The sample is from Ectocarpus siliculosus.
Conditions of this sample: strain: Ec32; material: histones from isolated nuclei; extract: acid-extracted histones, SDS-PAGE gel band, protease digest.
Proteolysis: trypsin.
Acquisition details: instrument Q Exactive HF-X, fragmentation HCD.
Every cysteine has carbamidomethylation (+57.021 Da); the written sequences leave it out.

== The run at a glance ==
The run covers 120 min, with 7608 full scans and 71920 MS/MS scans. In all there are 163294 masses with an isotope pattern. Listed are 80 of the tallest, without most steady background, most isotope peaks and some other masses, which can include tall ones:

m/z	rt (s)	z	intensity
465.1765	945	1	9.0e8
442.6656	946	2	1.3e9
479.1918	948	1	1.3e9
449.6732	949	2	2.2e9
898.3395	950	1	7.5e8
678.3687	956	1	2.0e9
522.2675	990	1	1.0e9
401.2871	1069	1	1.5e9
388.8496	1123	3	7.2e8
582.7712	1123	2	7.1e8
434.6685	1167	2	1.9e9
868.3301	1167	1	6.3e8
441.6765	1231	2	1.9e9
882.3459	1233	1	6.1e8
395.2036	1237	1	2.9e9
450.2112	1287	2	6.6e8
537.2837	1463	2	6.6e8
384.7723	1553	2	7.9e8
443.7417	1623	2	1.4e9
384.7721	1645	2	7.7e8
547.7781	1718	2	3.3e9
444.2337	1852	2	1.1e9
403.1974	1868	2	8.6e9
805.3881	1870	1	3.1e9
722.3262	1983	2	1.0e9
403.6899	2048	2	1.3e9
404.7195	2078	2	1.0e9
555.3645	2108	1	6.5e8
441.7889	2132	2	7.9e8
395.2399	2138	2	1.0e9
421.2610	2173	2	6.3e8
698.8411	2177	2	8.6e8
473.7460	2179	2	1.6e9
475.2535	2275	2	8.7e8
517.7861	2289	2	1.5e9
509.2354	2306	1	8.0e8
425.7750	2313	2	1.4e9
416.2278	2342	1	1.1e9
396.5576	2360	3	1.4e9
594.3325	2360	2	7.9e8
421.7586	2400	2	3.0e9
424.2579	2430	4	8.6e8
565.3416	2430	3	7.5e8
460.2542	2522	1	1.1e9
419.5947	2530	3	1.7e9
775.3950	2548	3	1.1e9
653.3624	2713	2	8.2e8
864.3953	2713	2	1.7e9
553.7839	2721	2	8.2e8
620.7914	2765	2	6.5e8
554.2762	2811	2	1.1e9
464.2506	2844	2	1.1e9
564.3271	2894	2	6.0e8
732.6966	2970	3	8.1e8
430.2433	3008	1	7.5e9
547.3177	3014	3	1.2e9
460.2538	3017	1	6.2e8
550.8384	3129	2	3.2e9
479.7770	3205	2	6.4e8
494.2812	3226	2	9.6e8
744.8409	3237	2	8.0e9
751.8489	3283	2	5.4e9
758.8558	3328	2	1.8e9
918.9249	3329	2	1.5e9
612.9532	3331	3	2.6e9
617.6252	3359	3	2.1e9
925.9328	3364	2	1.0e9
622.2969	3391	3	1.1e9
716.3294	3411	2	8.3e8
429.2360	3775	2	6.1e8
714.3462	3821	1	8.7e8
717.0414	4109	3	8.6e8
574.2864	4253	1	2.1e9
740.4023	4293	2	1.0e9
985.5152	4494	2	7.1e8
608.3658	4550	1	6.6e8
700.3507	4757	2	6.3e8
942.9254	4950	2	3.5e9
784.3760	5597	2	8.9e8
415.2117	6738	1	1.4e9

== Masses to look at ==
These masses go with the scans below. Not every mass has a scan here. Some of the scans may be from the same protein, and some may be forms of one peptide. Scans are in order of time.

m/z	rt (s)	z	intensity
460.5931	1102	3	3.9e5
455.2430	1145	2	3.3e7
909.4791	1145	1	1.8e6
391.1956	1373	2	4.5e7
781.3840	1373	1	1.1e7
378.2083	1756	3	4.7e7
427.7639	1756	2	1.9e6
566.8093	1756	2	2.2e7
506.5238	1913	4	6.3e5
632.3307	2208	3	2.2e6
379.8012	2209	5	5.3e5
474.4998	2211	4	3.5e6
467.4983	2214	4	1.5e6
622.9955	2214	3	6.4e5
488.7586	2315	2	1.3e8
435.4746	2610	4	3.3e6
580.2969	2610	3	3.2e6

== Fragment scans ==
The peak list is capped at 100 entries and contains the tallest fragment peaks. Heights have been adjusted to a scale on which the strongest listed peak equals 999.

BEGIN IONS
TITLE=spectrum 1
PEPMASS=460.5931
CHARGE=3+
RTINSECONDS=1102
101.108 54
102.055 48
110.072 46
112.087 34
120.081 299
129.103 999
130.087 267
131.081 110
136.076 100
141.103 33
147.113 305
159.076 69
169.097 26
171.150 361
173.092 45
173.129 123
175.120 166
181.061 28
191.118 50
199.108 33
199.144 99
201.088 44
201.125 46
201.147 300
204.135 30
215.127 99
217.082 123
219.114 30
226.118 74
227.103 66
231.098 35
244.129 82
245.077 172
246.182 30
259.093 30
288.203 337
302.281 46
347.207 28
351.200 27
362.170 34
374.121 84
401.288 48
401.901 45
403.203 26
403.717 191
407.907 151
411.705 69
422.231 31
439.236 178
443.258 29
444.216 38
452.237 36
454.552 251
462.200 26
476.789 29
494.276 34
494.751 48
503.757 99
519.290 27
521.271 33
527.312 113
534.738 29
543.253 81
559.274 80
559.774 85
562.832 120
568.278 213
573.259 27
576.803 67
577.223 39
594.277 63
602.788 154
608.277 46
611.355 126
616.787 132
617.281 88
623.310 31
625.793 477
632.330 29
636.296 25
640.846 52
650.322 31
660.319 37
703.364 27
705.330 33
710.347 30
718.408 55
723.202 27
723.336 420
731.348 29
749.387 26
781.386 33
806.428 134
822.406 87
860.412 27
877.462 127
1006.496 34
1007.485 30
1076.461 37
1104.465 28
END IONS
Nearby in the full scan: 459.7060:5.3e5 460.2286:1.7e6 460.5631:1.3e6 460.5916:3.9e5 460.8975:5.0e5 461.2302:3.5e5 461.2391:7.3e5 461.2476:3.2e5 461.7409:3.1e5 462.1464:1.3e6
ID: VKDKKASEFATR
ID confidence: 90%
Fragment assignments: 101.11 = K immonium | 102.06 = E immonium | 112.09 = R-NH3 immonium | 120.08 = F immonium | 175.12 = y1 | 347.21 = y3 | 494.28 = y4 | 519.29 = y9++ | 576.80 = y10++ | 623.31 = y5 | 632.33 = y11-NH3++ | 640.85 = y11++ | 710.35 = y6 | 781.39 = y7

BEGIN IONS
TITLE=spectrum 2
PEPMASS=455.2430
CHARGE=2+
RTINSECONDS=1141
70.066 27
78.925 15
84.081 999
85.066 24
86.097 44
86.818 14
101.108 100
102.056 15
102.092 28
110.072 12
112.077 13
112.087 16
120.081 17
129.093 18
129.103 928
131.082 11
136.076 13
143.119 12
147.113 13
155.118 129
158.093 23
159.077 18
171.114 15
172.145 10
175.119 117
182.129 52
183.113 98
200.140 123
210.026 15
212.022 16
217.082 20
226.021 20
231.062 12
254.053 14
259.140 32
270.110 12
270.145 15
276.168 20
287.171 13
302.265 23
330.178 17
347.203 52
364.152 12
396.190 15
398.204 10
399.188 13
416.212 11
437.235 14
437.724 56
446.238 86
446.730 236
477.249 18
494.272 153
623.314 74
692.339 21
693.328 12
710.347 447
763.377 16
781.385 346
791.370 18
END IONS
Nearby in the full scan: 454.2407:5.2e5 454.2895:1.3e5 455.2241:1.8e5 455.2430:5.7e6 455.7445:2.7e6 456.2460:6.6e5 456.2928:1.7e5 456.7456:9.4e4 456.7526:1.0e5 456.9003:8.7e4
Compared with scan 1, this peptide measures about 470.29 Da lighter. Shared peaks include scan 1's y1, y3, y4, y5, y6 and y7.
ID: KASEFATR
ID confidence: 99%
Fragment assignments: 84.08 = K-NH3 immonium | 101.11 = a1 | 102.06 = E immonium | 112.09 = R-NH3 immonium | 120.08 = F immonium | 131.08 = internal-AS-CO | 158.09 = y1-NH3 | 159.08 = internal-AS | 172.15 = a2 | 175.12 = y1 | 182.13 = b2-H2O | 183.11 = b2-NH3 | 200.14 = b2 | 217.08 = internal-SE | 259.14 = y2-NH3 | 270.15 = b3-NH3 | 276.17 = y2 | 287.17 = b3 | 330.18 = y3-NH3 | 347.20 = y3 | 364.15 = internal-SEF | 398.20 = b4-H2O | 399.19 = b4-NH3 | 416.21 = b4 | 446.24 = prec-H2O++ | 446.73 = prec-NH3++ | 477.25 = y4-NH3 | 494.27 = y4 | 623.31 = y5 | 692.34 = y6-H2O | 710.35 = y6 | 763.38 = y7-H2O | 781.39 = y7

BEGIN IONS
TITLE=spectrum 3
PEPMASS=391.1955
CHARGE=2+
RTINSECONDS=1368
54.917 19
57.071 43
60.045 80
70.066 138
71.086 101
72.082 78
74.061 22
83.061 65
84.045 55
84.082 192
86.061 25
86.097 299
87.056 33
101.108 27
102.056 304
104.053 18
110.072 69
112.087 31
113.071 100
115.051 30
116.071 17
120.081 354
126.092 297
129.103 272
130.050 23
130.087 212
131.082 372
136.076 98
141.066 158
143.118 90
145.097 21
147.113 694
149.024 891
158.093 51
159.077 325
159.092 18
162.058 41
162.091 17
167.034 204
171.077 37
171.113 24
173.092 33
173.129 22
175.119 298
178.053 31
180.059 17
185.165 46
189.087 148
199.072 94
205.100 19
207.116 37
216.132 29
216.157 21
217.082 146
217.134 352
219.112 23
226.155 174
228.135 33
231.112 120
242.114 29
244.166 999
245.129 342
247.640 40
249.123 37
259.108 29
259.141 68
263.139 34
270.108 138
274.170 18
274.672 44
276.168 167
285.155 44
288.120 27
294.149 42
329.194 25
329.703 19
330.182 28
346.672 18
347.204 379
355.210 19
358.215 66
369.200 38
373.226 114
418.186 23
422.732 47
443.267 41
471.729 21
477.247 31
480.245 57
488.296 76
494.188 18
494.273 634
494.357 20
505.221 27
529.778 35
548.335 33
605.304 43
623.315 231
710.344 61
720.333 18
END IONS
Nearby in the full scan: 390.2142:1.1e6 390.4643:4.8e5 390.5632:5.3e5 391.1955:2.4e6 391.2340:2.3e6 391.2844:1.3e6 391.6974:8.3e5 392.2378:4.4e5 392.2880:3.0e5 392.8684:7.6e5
Against scan 2, this peptide measures about 128.10 Da lighter. The peaks in common include that scan's y1, y2, y3, y4, y5 and y6. Shifted by that mass: scan 2's b3 to 159.08 (b2 here), b4 to 288.12 (b3 here).
ID: ASEFATR
ID confidence: 99%
Fragment assignments: 60.05 = S immonium | 74.06 = T immonium | 84.05 = E-H2O immonium | 102.06 = E immonium | 112.09 = R-NH3 immonium | 120.08 = F immonium | 131.08 = a2 | 141.07 = b2-H2O | 158.09 = y1-NH3 | 159.08 = b2 | 175.12 = y1 | 247.64 = y4++ | 259.14 = y2-NH3 | 270.11 = b3-H2O | 276.17 = y2 | 288.12 = b3 | 329.19 = y3-H2O | 346.67 = y6-H2O++ | 347.20 = y3 | 477.25 = y4-NH3 | 494.27 = y4 | 605.30 = y5-H2O | 623.32 = y5 | 710.34 = y6

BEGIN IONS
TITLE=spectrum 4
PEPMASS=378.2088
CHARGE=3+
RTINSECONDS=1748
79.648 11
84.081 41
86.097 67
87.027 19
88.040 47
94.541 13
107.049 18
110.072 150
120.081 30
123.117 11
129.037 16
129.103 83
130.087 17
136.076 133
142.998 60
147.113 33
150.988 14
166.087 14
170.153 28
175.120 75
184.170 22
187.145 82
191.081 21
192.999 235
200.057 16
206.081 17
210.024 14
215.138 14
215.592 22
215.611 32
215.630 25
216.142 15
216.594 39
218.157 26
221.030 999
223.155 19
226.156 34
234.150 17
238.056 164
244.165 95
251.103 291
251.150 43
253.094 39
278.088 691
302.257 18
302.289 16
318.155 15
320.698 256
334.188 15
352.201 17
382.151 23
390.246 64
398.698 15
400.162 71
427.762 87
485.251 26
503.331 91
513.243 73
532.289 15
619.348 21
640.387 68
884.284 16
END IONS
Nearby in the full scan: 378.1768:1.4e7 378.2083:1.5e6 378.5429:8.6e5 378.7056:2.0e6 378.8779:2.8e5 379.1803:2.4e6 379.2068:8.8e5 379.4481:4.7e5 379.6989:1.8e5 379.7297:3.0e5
ID: DYTIHLSKR
ID confidence: 98%
Fragment assignments: 84.08 = K-NH3 immonium | 86.10 = L/I immonium | 88.04 = a1 | 110.07 = H immonium | 136.08 = Y immonium | 175.12 = y1 | 251.10 = a2 | 320.70 = y5++ | 334.19 = internal-TIH-H2O | 352.20 = internal-TIH | 390.25 = y3 | 427.76 = y7++ | 503.33 = y4 | 640.39 = y5

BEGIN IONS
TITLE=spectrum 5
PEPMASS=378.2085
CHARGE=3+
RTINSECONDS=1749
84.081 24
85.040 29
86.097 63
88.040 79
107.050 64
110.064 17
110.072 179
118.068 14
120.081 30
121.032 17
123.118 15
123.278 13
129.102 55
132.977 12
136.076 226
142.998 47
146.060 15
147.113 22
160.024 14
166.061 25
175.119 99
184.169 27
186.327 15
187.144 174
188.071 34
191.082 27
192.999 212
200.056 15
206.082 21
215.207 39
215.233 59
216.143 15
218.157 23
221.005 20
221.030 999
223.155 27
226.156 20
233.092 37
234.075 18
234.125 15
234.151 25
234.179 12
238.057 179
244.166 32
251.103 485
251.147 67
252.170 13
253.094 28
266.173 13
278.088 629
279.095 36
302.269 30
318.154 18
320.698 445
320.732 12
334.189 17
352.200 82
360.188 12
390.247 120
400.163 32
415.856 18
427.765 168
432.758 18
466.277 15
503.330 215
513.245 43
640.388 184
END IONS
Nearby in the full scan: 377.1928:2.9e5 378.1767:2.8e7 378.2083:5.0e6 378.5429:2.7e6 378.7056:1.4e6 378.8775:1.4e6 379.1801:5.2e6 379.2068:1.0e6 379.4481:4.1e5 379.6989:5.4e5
Same precursor as scan 4 and at about the same time. Recurring here: that scan's y1, y3, y4, y5, y5++ and y7++.
ID: DYTIHLSKR
ID confidence: 98%
Fragment assignments: 84.08 = K-NH3 immonium | 86.10 = L/I immonium | 88.04 = a1 | 110.07 = H immonium | 136.08 = Y immonium | 175.12 = y1 | 251.10 = a2 | 252.17 = y4++ | 279.10 = b2 | 320.70 = y5++ | 334.19 = internal-TIH-H2O | 352.20 = internal-TIH | 390.25 = y3 | 427.77 = y7++ | 466.28 = internal-HLSK | 503.33 = y4 | 640.39 = y5

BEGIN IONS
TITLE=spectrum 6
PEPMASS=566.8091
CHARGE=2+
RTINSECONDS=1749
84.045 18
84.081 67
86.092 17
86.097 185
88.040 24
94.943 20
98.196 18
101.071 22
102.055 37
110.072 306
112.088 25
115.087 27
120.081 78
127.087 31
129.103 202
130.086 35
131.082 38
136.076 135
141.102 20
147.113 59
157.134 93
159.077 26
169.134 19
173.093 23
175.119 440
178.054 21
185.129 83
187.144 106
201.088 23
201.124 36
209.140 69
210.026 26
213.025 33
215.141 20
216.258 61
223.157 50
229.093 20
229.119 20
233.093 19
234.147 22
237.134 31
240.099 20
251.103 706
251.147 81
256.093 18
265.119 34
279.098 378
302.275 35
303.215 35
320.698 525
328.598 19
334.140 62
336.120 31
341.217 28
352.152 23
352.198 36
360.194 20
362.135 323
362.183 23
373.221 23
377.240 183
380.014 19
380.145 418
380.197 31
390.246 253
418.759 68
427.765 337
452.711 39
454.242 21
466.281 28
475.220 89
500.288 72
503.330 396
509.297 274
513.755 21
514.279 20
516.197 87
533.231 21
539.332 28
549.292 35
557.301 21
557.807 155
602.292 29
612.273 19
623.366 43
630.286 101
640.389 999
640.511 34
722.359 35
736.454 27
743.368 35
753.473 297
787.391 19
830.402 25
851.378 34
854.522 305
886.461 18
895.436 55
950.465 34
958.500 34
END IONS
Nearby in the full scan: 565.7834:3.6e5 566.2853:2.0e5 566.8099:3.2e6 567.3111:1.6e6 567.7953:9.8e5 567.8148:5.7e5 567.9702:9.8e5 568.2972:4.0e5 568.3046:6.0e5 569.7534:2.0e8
The same neutral mass as scan 5, in a different charge state and at about the same time. The peaks in common include that scan's b2, y1, y3, y4, y5, y5++ and y7++.
ID: DYTIHLSKR
ID confidence: 99%
Fragment assignments: 84.08 = K-NH3 immonium | 86.10 = L/I immonium | 88.04 = a1 | 110.07 = H immonium | 112.09 = R-NH3 immonium | 136.08 = Y immonium | 175.12 = y1 | 187.14 = internal-TI-CO | 201.12 = internal-LS | 215.14 = internal-TI | 251.10 = a2 | 265.12 = internal-YT | 279.10 = b2 | 303.22 = y2 | 320.70 = y5++ | 352.15 = a3 | 352.20 = internal-TIH | 362.14 = b3-H2O | 373.22 = y3-NH3 | 377.24 = y6++ | 380.15 = b3 | 390.25 = y3 | 418.76 = y7-H2O++ | 427.77 = y7++ | 466.28 = internal-HLSK | 475.22 = b4-H2O | 500.29 = y8-H2O++ | 503.33 = y4 | 509.30 = y8++ | 557.81 = prec-H2O++ | 602.29 = a5 | 612.27 = b5-H2O | 623.37 = y5-NH3 | 630.29 = b5 | 640.39 = y5 | 736.45 = y6-NH3 | 743.37 = b6 | 753.47 = y6 | 830.40 = b7 | 854.52 = y7 | 958.50 = b8

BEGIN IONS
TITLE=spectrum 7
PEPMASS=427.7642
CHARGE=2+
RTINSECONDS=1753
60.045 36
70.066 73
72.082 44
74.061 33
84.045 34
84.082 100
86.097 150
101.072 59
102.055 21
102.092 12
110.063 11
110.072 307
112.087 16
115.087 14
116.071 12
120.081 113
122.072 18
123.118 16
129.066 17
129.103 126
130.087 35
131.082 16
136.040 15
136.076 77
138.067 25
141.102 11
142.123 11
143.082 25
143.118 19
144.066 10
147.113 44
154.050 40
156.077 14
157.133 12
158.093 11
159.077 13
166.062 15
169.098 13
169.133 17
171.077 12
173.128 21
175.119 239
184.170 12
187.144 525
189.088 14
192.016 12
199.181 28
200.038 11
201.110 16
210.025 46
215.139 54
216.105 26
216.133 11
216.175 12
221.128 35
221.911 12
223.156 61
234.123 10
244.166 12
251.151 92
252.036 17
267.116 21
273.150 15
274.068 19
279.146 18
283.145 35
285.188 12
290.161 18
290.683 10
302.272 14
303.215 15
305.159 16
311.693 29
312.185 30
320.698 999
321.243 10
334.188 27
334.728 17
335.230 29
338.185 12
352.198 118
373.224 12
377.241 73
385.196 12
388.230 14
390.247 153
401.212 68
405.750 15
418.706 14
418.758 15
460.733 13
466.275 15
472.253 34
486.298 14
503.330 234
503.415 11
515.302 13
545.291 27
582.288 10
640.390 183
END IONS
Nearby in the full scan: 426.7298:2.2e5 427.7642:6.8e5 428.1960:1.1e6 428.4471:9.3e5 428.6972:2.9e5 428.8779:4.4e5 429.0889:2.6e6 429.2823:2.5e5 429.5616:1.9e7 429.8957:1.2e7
Relative to scan 6, this peptide measures about 278.09 Da lighter. The two peak together, so the shorter may have broken off the longer in the ion source. Recurring here: scan 6's y1, y2, y3, y4, y5, y5++ and y6++. Moved by the same mass: that scan's b5 to 352.20 (b3 here).
ID: TIHLSKR
ID confidence: 99%
Fragment assignments: 60.05 = S immonium | 74.06 = a1 | 84.08 = K-NH3 immonium | 86.10 = L/I immonium | 110.07 = H immonium | 112.09 = R-NH3 immonium | 158.09 = y1-NH3 | 175.12 = y1 | 187.14 = a2 | 215.14 = b2 | 216.13 = internal-SK | 223.16 = internal-IH-CO | 251.15 = internal-IH | 303.22 = y2 | 311.69 = y5-H2O++ | 312.19 = y5-NH3++ | 320.70 = y5++ | 334.19 = b3-H2O | 338.19 = internal-HLS | 352.20 = b3 | 373.22 = y3-NH3 | 377.24 = y6++ | 390.25 = y3 | 418.76 = prec-H2O++ | 466.28 = internal-HLSK | 503.33 = y4 | 640.39 = y5

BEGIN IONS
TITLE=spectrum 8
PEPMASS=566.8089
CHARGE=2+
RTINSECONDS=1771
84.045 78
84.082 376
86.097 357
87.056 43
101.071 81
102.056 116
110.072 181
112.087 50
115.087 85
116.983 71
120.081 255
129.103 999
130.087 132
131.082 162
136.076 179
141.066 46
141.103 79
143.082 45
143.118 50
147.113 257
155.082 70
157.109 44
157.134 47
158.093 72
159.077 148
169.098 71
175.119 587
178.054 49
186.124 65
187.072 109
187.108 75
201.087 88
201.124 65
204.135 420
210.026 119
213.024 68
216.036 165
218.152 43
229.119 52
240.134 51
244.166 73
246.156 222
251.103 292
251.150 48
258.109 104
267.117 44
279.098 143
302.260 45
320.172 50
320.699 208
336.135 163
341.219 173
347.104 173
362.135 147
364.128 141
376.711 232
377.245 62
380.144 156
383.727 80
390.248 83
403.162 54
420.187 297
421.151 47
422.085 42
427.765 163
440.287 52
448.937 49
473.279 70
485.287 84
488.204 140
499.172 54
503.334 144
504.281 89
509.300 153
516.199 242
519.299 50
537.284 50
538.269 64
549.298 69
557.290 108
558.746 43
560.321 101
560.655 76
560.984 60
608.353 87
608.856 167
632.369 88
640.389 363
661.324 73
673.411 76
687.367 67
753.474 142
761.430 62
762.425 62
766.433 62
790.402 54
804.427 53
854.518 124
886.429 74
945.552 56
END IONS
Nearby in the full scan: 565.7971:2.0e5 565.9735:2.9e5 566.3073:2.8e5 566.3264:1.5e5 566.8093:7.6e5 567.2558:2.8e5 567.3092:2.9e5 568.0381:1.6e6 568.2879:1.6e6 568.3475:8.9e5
The same precursor as scan 6 and at about the same time. Shared peaks include that scan's y4, y5, y5++, y6, y6++, y7, y7++ and y8++.
ID: DYTIHLSKR
ID confidence: 99%
Fragment assignments: 84.08 = K-NH3 immonium | 86.10 = L/I immonium | 110.07 = H immonium | 112.09 = R-NH3 immonium | 136.08 = Y immonium | 157.11 = y1-H2O | 158.09 = y1-NH3 | 175.12 = y1 | 251.10 = a2 | 279.10 = b2 | 320.70 = y5++ | 362.14 = b3-H2O | 377.25 = y6++ | 380.14 = b3 | 390.25 = y3 | 427.77 = y7++ | 503.33 = y4 | 509.30 = y8++ | 640.39 = y5 | 753.47 = y6 | 854.52 = y7

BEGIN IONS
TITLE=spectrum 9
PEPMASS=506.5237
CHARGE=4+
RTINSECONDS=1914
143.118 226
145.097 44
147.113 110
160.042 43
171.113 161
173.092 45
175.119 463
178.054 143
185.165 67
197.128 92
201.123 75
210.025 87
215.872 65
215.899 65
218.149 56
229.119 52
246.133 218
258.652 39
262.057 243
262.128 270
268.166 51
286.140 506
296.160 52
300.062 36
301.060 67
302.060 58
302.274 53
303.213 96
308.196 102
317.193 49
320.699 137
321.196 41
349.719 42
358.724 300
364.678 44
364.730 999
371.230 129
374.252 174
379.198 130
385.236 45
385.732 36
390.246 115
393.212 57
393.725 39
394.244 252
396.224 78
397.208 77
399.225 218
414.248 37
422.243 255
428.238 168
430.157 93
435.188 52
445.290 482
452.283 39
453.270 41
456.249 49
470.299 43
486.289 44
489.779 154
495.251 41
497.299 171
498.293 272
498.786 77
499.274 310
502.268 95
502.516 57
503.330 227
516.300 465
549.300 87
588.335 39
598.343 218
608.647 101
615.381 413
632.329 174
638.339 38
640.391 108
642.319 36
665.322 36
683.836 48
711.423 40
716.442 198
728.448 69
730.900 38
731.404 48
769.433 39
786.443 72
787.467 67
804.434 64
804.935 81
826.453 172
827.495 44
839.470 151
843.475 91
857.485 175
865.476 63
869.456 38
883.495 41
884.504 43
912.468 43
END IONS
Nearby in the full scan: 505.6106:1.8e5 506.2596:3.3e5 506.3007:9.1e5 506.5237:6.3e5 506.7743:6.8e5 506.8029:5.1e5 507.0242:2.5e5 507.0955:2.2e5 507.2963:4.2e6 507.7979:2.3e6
Compared with scan 4, this peptide measures about 890.46 Da heavier. Shared peaks include scan 4's y1, y3, y4, y5 and y5++.
ID: KASEFATRDYTIHLSKR
ID confidence: 90%
Fragment assignments: 175.12 = y1 | 303.21 = y2 | 320.70 = y5++ | 390.25 = y3 | 502.27 = prec-NH3++++ | 502.52 = prec-NH3++++ isotope | 503.33 = y4 | 608.65 = y15+++ | 632.33 = y16+++ | 640.39 = y5 | 683.84 = b12-NH3++ | 730.90 = y12++ | 731.40 = y12++ isotope | 804.43 = y13++ | 804.94 = y13++ isotope | 912.47 = y15++
Another precursor seems to contribute: GIDLVAGGRR (2+, m/z 507.30): 171.11 = b2 | 286.14 = b3 | 399.23 = b4 | 498.29 = b5 | 516.30 = y5 | 728.45 = y7 | 839.47 = b9 | 843.48 = y8

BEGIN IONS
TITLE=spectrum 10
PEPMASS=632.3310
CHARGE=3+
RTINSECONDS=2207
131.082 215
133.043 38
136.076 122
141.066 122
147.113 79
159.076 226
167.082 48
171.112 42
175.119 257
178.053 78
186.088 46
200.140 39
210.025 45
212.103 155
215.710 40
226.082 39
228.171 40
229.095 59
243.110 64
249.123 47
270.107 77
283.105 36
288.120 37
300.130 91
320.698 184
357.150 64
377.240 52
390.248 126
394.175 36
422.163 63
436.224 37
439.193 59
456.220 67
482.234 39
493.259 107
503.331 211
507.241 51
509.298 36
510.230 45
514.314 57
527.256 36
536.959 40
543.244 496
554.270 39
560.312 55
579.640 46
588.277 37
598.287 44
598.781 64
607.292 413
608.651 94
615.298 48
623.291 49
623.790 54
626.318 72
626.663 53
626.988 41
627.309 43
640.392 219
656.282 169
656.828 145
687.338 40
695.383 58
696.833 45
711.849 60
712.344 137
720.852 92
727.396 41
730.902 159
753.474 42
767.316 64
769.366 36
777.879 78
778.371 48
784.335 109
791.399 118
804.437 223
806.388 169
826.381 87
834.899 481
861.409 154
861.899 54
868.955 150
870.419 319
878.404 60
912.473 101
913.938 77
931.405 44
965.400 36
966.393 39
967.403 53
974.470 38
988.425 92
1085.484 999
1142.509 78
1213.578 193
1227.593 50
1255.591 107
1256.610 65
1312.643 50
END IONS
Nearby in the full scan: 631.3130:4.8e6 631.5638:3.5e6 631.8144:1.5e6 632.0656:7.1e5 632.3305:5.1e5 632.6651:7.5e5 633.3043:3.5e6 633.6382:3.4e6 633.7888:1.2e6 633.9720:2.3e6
Relative to scan 9, the neutral mass is about 128.09 Da lighter. The peaks in common include that scan's y3, y4, y5, y5++, y12++, y13++, y15++ and y15+++.
ID: ASEFATRDYTIHLSKR
ID confidence: 99%
Fragment assignments: 131.08 = a2 | 136.08 = Y immonium | 141.07 = b2-H2O | 159.08 = b2 | 175.12 = y1 | 270.11 = b3-H2O | 288.12 = b3 | 320.70 = y5++ | 377.24 = y6++ | 390.25 = y3 | 503.33 = y4 | 509.30 = y8++ | 579.64 = y14+++ | 608.65 = y15+++ | 640.39 = y5 | 695.38 = y11++ | 696.83 = b12++ | 730.90 = y12++ | 753.47 = y6 | 804.44 = y13++ | 868.96 = y14++ | 878.40 = b8 | 912.47 = y15++ | 1142.51 = b10 | 1227.59 = a11 | 1255.59 = b11

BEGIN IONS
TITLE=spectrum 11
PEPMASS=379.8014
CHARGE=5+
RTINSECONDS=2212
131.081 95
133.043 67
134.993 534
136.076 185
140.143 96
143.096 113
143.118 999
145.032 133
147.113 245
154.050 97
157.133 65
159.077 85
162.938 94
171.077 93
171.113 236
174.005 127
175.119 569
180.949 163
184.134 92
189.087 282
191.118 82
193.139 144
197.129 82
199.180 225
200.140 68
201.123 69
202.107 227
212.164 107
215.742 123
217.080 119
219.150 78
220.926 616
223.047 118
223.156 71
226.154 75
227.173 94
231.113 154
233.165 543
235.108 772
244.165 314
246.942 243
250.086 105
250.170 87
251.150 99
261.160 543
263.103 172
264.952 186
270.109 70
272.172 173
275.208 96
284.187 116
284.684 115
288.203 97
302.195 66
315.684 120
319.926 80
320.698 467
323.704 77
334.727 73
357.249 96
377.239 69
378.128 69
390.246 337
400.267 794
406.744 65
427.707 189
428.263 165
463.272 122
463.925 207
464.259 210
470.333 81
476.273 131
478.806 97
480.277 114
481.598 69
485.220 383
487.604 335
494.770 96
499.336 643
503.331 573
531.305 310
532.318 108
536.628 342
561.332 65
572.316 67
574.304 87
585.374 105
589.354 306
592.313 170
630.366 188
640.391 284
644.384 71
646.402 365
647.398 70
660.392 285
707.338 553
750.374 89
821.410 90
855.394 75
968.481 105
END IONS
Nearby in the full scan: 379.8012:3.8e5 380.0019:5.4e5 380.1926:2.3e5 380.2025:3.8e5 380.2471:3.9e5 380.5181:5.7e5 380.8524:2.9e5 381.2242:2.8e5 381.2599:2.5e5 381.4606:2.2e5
The same neutral mass as scan 10, in a different charge state and at about the same time. The peaks in common include that scan's b2, y1, y3, y4, y5, y5++ and y6++.
ID: ASEFATRDYTIHLSKR
ID confidence: 99%
Fragment assignments: 131.08 = a2 | 136.08 = Y immonium | 159.08 = b2 | 175.12 = y1 | 270.11 = b3-H2O | 320.70 = y5++ | 377.24 = y6++ | 390.25 = y3 | 463.93 = y11+++ | 464.26 = y11+++ isotope | 487.60 = y12+++ | 503.33 = y4 | 536.63 = y13+++ | 640.39 = y5

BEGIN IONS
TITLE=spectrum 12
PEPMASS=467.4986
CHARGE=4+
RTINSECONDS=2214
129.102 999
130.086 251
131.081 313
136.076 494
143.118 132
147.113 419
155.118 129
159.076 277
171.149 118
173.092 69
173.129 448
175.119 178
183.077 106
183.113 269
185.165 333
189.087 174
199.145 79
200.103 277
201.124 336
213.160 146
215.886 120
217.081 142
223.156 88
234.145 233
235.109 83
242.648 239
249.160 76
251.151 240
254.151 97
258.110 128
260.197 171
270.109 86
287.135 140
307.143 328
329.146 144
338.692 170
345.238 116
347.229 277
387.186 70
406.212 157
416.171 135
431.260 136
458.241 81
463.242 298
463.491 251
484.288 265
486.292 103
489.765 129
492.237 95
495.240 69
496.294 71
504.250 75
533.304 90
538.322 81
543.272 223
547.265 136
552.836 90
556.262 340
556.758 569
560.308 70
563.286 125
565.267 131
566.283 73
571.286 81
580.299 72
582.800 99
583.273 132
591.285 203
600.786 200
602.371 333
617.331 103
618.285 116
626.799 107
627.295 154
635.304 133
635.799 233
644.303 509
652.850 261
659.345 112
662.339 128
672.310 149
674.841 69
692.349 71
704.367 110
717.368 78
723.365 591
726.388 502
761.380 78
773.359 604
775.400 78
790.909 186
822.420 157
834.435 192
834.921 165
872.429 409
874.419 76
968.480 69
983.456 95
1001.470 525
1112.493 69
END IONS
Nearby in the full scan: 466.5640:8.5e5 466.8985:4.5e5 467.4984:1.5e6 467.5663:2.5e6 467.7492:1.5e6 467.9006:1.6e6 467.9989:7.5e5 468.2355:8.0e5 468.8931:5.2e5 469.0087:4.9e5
Relative to scan 9, the neutral mass is about 156.10 Da lighter. Moved by the same mass, divided by the ion's charge: scan 9's y2 to 147.11 (y1 here), y3 to 234.15 (y2 here), y4 to 347.23 (y3 here), y5 to 484.29 (y4 here), y5++ to 242.65 (y4++ here).
ID: KASEFATRDYTIHLSK
ID confidence: 99%
Fragment assignments: 129.10 = y1-H2O | 130.09 = y1-NH3 | 136.08 = Y immonium | 147.11 = y1 | 183.11 = b2-NH3 | 234.15 = y2 | 242.65 = y4++ | 347.23 = y3 | 463.24 = prec-NH3++++ | 463.49 = prec-NH3++++ isotope | 484.29 = y4 | 495.24 = b9-NH3++ | 563.29 = b5 | 580.30 = y15+++ | 617.33 = y10++ | 626.80 = b11-H2O++ | 627.30 = b11-NH3++ | 635.80 = b11++ | 652.85 = y11++ | 692.35 = b12++ | 726.39 = y12++ | 790.91 = y13++
Another precursor seems to contribute: ISAQEVTEHVCK (3+, m/z 467.57): 201.12 = b2 | 307.14 = y2 | 406.21 = y3 | 543.27 = y4 | 672.31 = y5 | 773.36 = y6 | 872.43 = y7 | 1001.47 = y8

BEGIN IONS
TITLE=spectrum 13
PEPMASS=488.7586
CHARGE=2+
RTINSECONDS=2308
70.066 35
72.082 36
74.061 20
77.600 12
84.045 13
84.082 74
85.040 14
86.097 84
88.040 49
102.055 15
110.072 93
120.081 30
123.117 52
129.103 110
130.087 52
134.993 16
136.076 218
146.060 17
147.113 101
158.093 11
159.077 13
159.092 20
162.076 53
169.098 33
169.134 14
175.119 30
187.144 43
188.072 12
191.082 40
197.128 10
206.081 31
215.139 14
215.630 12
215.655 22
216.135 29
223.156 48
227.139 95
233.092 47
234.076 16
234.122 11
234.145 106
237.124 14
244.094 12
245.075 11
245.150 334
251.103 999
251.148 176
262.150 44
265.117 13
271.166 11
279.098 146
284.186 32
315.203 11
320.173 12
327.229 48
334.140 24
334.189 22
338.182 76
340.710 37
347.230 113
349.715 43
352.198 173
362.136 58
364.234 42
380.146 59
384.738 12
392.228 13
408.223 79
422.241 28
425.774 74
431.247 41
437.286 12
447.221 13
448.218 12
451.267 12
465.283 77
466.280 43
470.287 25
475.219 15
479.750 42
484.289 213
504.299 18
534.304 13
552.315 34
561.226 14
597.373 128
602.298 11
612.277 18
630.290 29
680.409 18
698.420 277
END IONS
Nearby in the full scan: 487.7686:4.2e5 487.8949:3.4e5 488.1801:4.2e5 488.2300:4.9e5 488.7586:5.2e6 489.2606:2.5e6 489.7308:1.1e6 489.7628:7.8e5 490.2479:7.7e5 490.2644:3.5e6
Against scan 8, this peptide measures about 156.10 Da lighter. The peaks in common include that scan's b2 and b3. Moved by the same mass: scan 8's y3 to 234.15 (y2 here), y4 to 347.23 (y3 here), y5 to 484.29 (y4 here), y6 to 597.37 (y5 here), y7 to 698.42 (y6 here).
ID: DYTIHLSK
ID confidence: 99%
Fragment assignments: 74.06 = T immonium | 84.08 = K-NH3 immonium | 86.10 = L/I immonium | 88.04 = a1 | 110.07 = H immonium | 129.10 = y1-H2O | 130.09 = y1-NH3 | 136.08 = Y immonium | 147.11 = y1 | 187.14 = internal-TI-CO | 197.13 = internal-TI-H2O | 215.14 = internal-TI | 216.14 = y2-H2O | 234.15 = y2 | 237.12 = internal-YT-CO | 251.10 = a2 | 265.12 = internal-YT | 279.10 = b2 | 320.17 = internal-HLS-H2O | 334.19 = internal-TIH-H2O | 338.18 = internal-HLS | 340.71 = y6-H2O++ | 347.23 = y3 | 349.72 = y6++ | 352.20 = internal-TIH | 362.14 = b3-H2O | 364.23 = internal-IHL | 380.15 = b3 | 422.24 = y7-H2O++ | 431.25 = y7++ | 451.27 = internal-IHLS | 465.28 = internal-TIHL | 466.28 = y4-H2O | 475.22 = b4-H2O | 479.75 = prec-H2O++ | 484.29 = y4 | 597.37 = y5 | 602.30 = a5 | 612.28 = b5-H2O | 630.29 = b5 | 680.41 = y6-H2O | 698.42 = y6

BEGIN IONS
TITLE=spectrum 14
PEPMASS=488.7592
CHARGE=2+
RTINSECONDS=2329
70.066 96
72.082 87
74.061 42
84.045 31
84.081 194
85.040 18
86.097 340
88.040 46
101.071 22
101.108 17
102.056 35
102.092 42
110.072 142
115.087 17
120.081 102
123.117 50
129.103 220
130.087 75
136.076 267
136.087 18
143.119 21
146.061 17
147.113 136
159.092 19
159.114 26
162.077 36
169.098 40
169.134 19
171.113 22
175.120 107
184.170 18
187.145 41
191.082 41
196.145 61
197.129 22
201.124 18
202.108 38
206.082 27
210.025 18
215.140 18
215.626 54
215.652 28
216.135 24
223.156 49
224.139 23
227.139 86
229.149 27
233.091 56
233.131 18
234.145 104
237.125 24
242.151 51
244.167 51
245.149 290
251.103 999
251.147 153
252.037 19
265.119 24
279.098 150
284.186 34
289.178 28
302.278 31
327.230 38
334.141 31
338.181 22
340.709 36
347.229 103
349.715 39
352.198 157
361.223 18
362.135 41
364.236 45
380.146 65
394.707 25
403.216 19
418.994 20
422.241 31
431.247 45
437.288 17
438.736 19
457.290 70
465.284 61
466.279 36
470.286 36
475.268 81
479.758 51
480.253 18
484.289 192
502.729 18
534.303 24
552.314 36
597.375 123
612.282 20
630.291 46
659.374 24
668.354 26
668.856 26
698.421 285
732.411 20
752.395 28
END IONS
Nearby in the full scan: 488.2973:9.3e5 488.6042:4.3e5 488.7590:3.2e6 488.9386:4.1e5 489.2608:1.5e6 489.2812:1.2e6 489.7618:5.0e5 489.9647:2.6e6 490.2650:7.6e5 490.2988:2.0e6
The same precursor as scan 13 and at about the same time. Shared peaks include that scan's y1, y2, y3, y4, y5, y6, y6++ and y7++.
ID: DYTIHLSK
ID confidence: 99%
Fragment assignments: 74.06 = T immonium | 84.08 = K-NH3 immonium | 86.10 = L/I immonium | 88.04 = a1 | 101.11 = K immonium | 110.07 = H immonium | 129.10 = y1-H2O | 130.09 = y1-NH3 | 136.08 = Y immonium | 147.11 = y1 | 187.15 = internal-TI-CO | 197.13 = internal-TI-H2O | 201.12 = internal-LS | 215.14 = internal-TI | 216.14 = y2-H2O | 234.15 = y2 | 237.13 = internal-YT-CO | 251.10 = a2 | 265.12 = internal-YT | 279.10 = b2 | 338.18 = internal-HLS | 340.71 = y6-H2O++ | 347.23 = y3 | 349.72 = y6++ | 352.20 = internal-TIH | 362.14 = b3-H2O | 364.24 = internal-IHL | 380.15 = b3 | 422.24 = y7-H2O++ | 431.25 = y7++ | 465.28 = internal-TIHL | 466.28 = y4-H2O | 479.76 = prec-H2O++ | 484.29 = y4 | 597.38 = y5 | 612.28 = b5-H2O | 630.29 = b5 | 698.42 = y6

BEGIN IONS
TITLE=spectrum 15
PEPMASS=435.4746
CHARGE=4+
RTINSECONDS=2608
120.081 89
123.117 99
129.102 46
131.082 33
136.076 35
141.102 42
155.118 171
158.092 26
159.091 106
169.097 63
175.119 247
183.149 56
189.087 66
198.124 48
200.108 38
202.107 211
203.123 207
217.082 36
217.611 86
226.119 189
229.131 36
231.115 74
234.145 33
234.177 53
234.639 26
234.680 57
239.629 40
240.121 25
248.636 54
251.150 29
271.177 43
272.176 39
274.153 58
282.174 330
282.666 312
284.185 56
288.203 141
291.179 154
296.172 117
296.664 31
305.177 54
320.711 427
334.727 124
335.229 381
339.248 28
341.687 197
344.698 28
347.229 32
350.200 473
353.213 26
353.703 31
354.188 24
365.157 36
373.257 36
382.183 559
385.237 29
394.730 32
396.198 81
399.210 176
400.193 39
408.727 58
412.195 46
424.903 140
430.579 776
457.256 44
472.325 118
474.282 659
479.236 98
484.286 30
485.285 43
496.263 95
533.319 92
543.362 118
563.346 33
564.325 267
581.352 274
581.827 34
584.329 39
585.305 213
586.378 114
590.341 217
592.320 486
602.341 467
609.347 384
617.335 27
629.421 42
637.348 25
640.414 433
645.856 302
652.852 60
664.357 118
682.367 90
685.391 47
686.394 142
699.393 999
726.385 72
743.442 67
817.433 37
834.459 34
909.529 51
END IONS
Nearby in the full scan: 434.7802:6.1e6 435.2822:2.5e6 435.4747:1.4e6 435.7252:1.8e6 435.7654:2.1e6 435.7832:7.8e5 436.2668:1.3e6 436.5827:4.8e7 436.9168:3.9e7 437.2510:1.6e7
Compared with scan 12, this peptide measures about 128.10 Da lighter. The peaks in common include scan 12's y2, y3, y4, y10++, y11++ and y12++.
ID: ASEFATRDYTIHLSK
ID confidence: 90%
Fragment assignments: 120.08 = F immonium | 129.10 = y1-H2O | 131.08 = a2 | 136.08 = Y immonium | 234.15 = y2 | 347.23 = y3 | 484.29 = y4 | 617.34 = y10++ | 652.85 = y11++ | 726.39 = y12++
Another precursor seems to contribute: VMPAVVVR (2+, m/z 435.77): 175.12 = y1 | 231.12 = b2 | 373.26 = y3 | 472.33 = y4 | 543.36 = y5 | 640.41 = y6

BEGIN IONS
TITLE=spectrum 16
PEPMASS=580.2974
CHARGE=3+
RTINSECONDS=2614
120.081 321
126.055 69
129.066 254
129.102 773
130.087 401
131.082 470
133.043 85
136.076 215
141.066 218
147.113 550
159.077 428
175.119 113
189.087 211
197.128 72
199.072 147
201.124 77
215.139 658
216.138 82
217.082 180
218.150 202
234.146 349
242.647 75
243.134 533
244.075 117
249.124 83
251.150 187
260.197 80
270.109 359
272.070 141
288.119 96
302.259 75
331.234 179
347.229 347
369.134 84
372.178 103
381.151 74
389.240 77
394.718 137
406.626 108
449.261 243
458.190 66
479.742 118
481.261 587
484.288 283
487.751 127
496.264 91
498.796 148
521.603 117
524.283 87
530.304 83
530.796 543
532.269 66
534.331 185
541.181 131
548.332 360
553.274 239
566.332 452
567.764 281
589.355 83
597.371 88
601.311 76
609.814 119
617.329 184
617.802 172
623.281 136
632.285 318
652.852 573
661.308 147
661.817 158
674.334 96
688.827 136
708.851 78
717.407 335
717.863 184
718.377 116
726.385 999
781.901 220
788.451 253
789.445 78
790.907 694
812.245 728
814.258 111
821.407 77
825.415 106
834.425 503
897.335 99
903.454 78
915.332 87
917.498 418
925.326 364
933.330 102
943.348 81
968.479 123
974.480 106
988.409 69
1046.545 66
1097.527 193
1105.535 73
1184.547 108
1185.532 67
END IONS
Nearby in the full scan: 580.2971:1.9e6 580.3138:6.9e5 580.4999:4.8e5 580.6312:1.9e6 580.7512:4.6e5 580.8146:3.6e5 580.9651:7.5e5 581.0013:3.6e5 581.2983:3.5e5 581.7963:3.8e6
Same neutral mass as scan 15, in a different charge state and at about the same time. Shared peaks include scan 15's y2, y3, y4, y10++, y11++ and y12++.
ID: ASEFATRDYTIHLSK
ID confidence: 99%
Fragment assignments: 120.08 = F immonium | 129.10 = y1-H2O | 130.09 = y1-NH3 | 131.08 = a2 | 136.08 = Y immonium | 141.07 = b2-H2O | 147.11 = y1 | 159.08 = b2 | 234.15 = y2 | 242.65 = y4++ | 270.11 = b3-H2O | 288.12 = b3 | 347.23 = y3 | 484.29 = y4 | 597.37 = y5 | 617.33 = y10++ | 652.85 = y11++ | 726.39 = y12++ | 781.90 = y13-H2O++ | 790.91 = y13++ | 825.42 = y14-H2O++ | 834.43 = y14++
Another precursor seems to contribute: LEEAGATVELK (2+, m/z 580.31): 243.13 = b2 | 260.20 = y2 | 372.18 = b3 | 389.24 = y3 | 589.36 = y5 | 788.45 = y8 | 917.50 = y9

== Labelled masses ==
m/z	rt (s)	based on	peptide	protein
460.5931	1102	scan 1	VKDKKASEFATR	60S ribosomal protein L31 (D8LF70)
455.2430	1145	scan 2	KASEFATR	60S ribosomal protein L31 (D8LF70)
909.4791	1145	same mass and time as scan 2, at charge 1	KASEFATR	60S ribosomal protein L31 (D8LF70)
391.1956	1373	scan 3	ASEFATR	60S ribosomal protein L31 (D8LF70)
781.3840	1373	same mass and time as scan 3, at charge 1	ASEFATR	60S ribosomal protein L31 (D8LF70)
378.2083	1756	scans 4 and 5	DYTIHLSKR	60S ribosomal protein L31 (D8LF70)
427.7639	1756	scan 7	TIHLSKR	60S ribosomal protein L31 (D8LF70)
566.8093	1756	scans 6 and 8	DYTIHLSKR	60S ribosomal protein L31 (D8LF70)
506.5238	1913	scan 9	KASEFATRDYTIHLSKR	60S ribosomal protein L31 (D8LF70)
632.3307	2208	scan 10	ASEFATRDYTIHLSKR	60S ribosomal protein L31 (D8LF70)
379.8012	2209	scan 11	ASEFATRDYTIHLSKR	60S ribosomal protein L31 (D8LF70)
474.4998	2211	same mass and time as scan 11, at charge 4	ASEFATRDYTIHLSKR	60S ribosomal protein L31 (D8LF70)
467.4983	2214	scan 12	KASEFATRDYTIHLSK	60S ribosomal protein L31 (D8LF70)
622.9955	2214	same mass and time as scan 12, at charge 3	KASEFATRDYTIHLSK	60S ribosomal protein L31 (D8LF70)
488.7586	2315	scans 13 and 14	DYTIHLSK	60S ribosomal protein L31 (D8LF70)
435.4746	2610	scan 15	ASEFATRDYTIHLSK	60S ribosomal protein L31 (D8LF70)
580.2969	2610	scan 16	ASEFATRDYTIHLSK	60S ribosomal protein L31 (D8LF70)

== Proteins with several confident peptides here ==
- Scans 1, 2, 3, 4, 5, 6, 7, 8, 9, 10, 11, 12, 13, 14, 15 and 16: 10 peptides of 60S ribosomal protein L31 (Esi_0141_0063, D8LF70). These scans cover residues 2-22 of its 115 residues.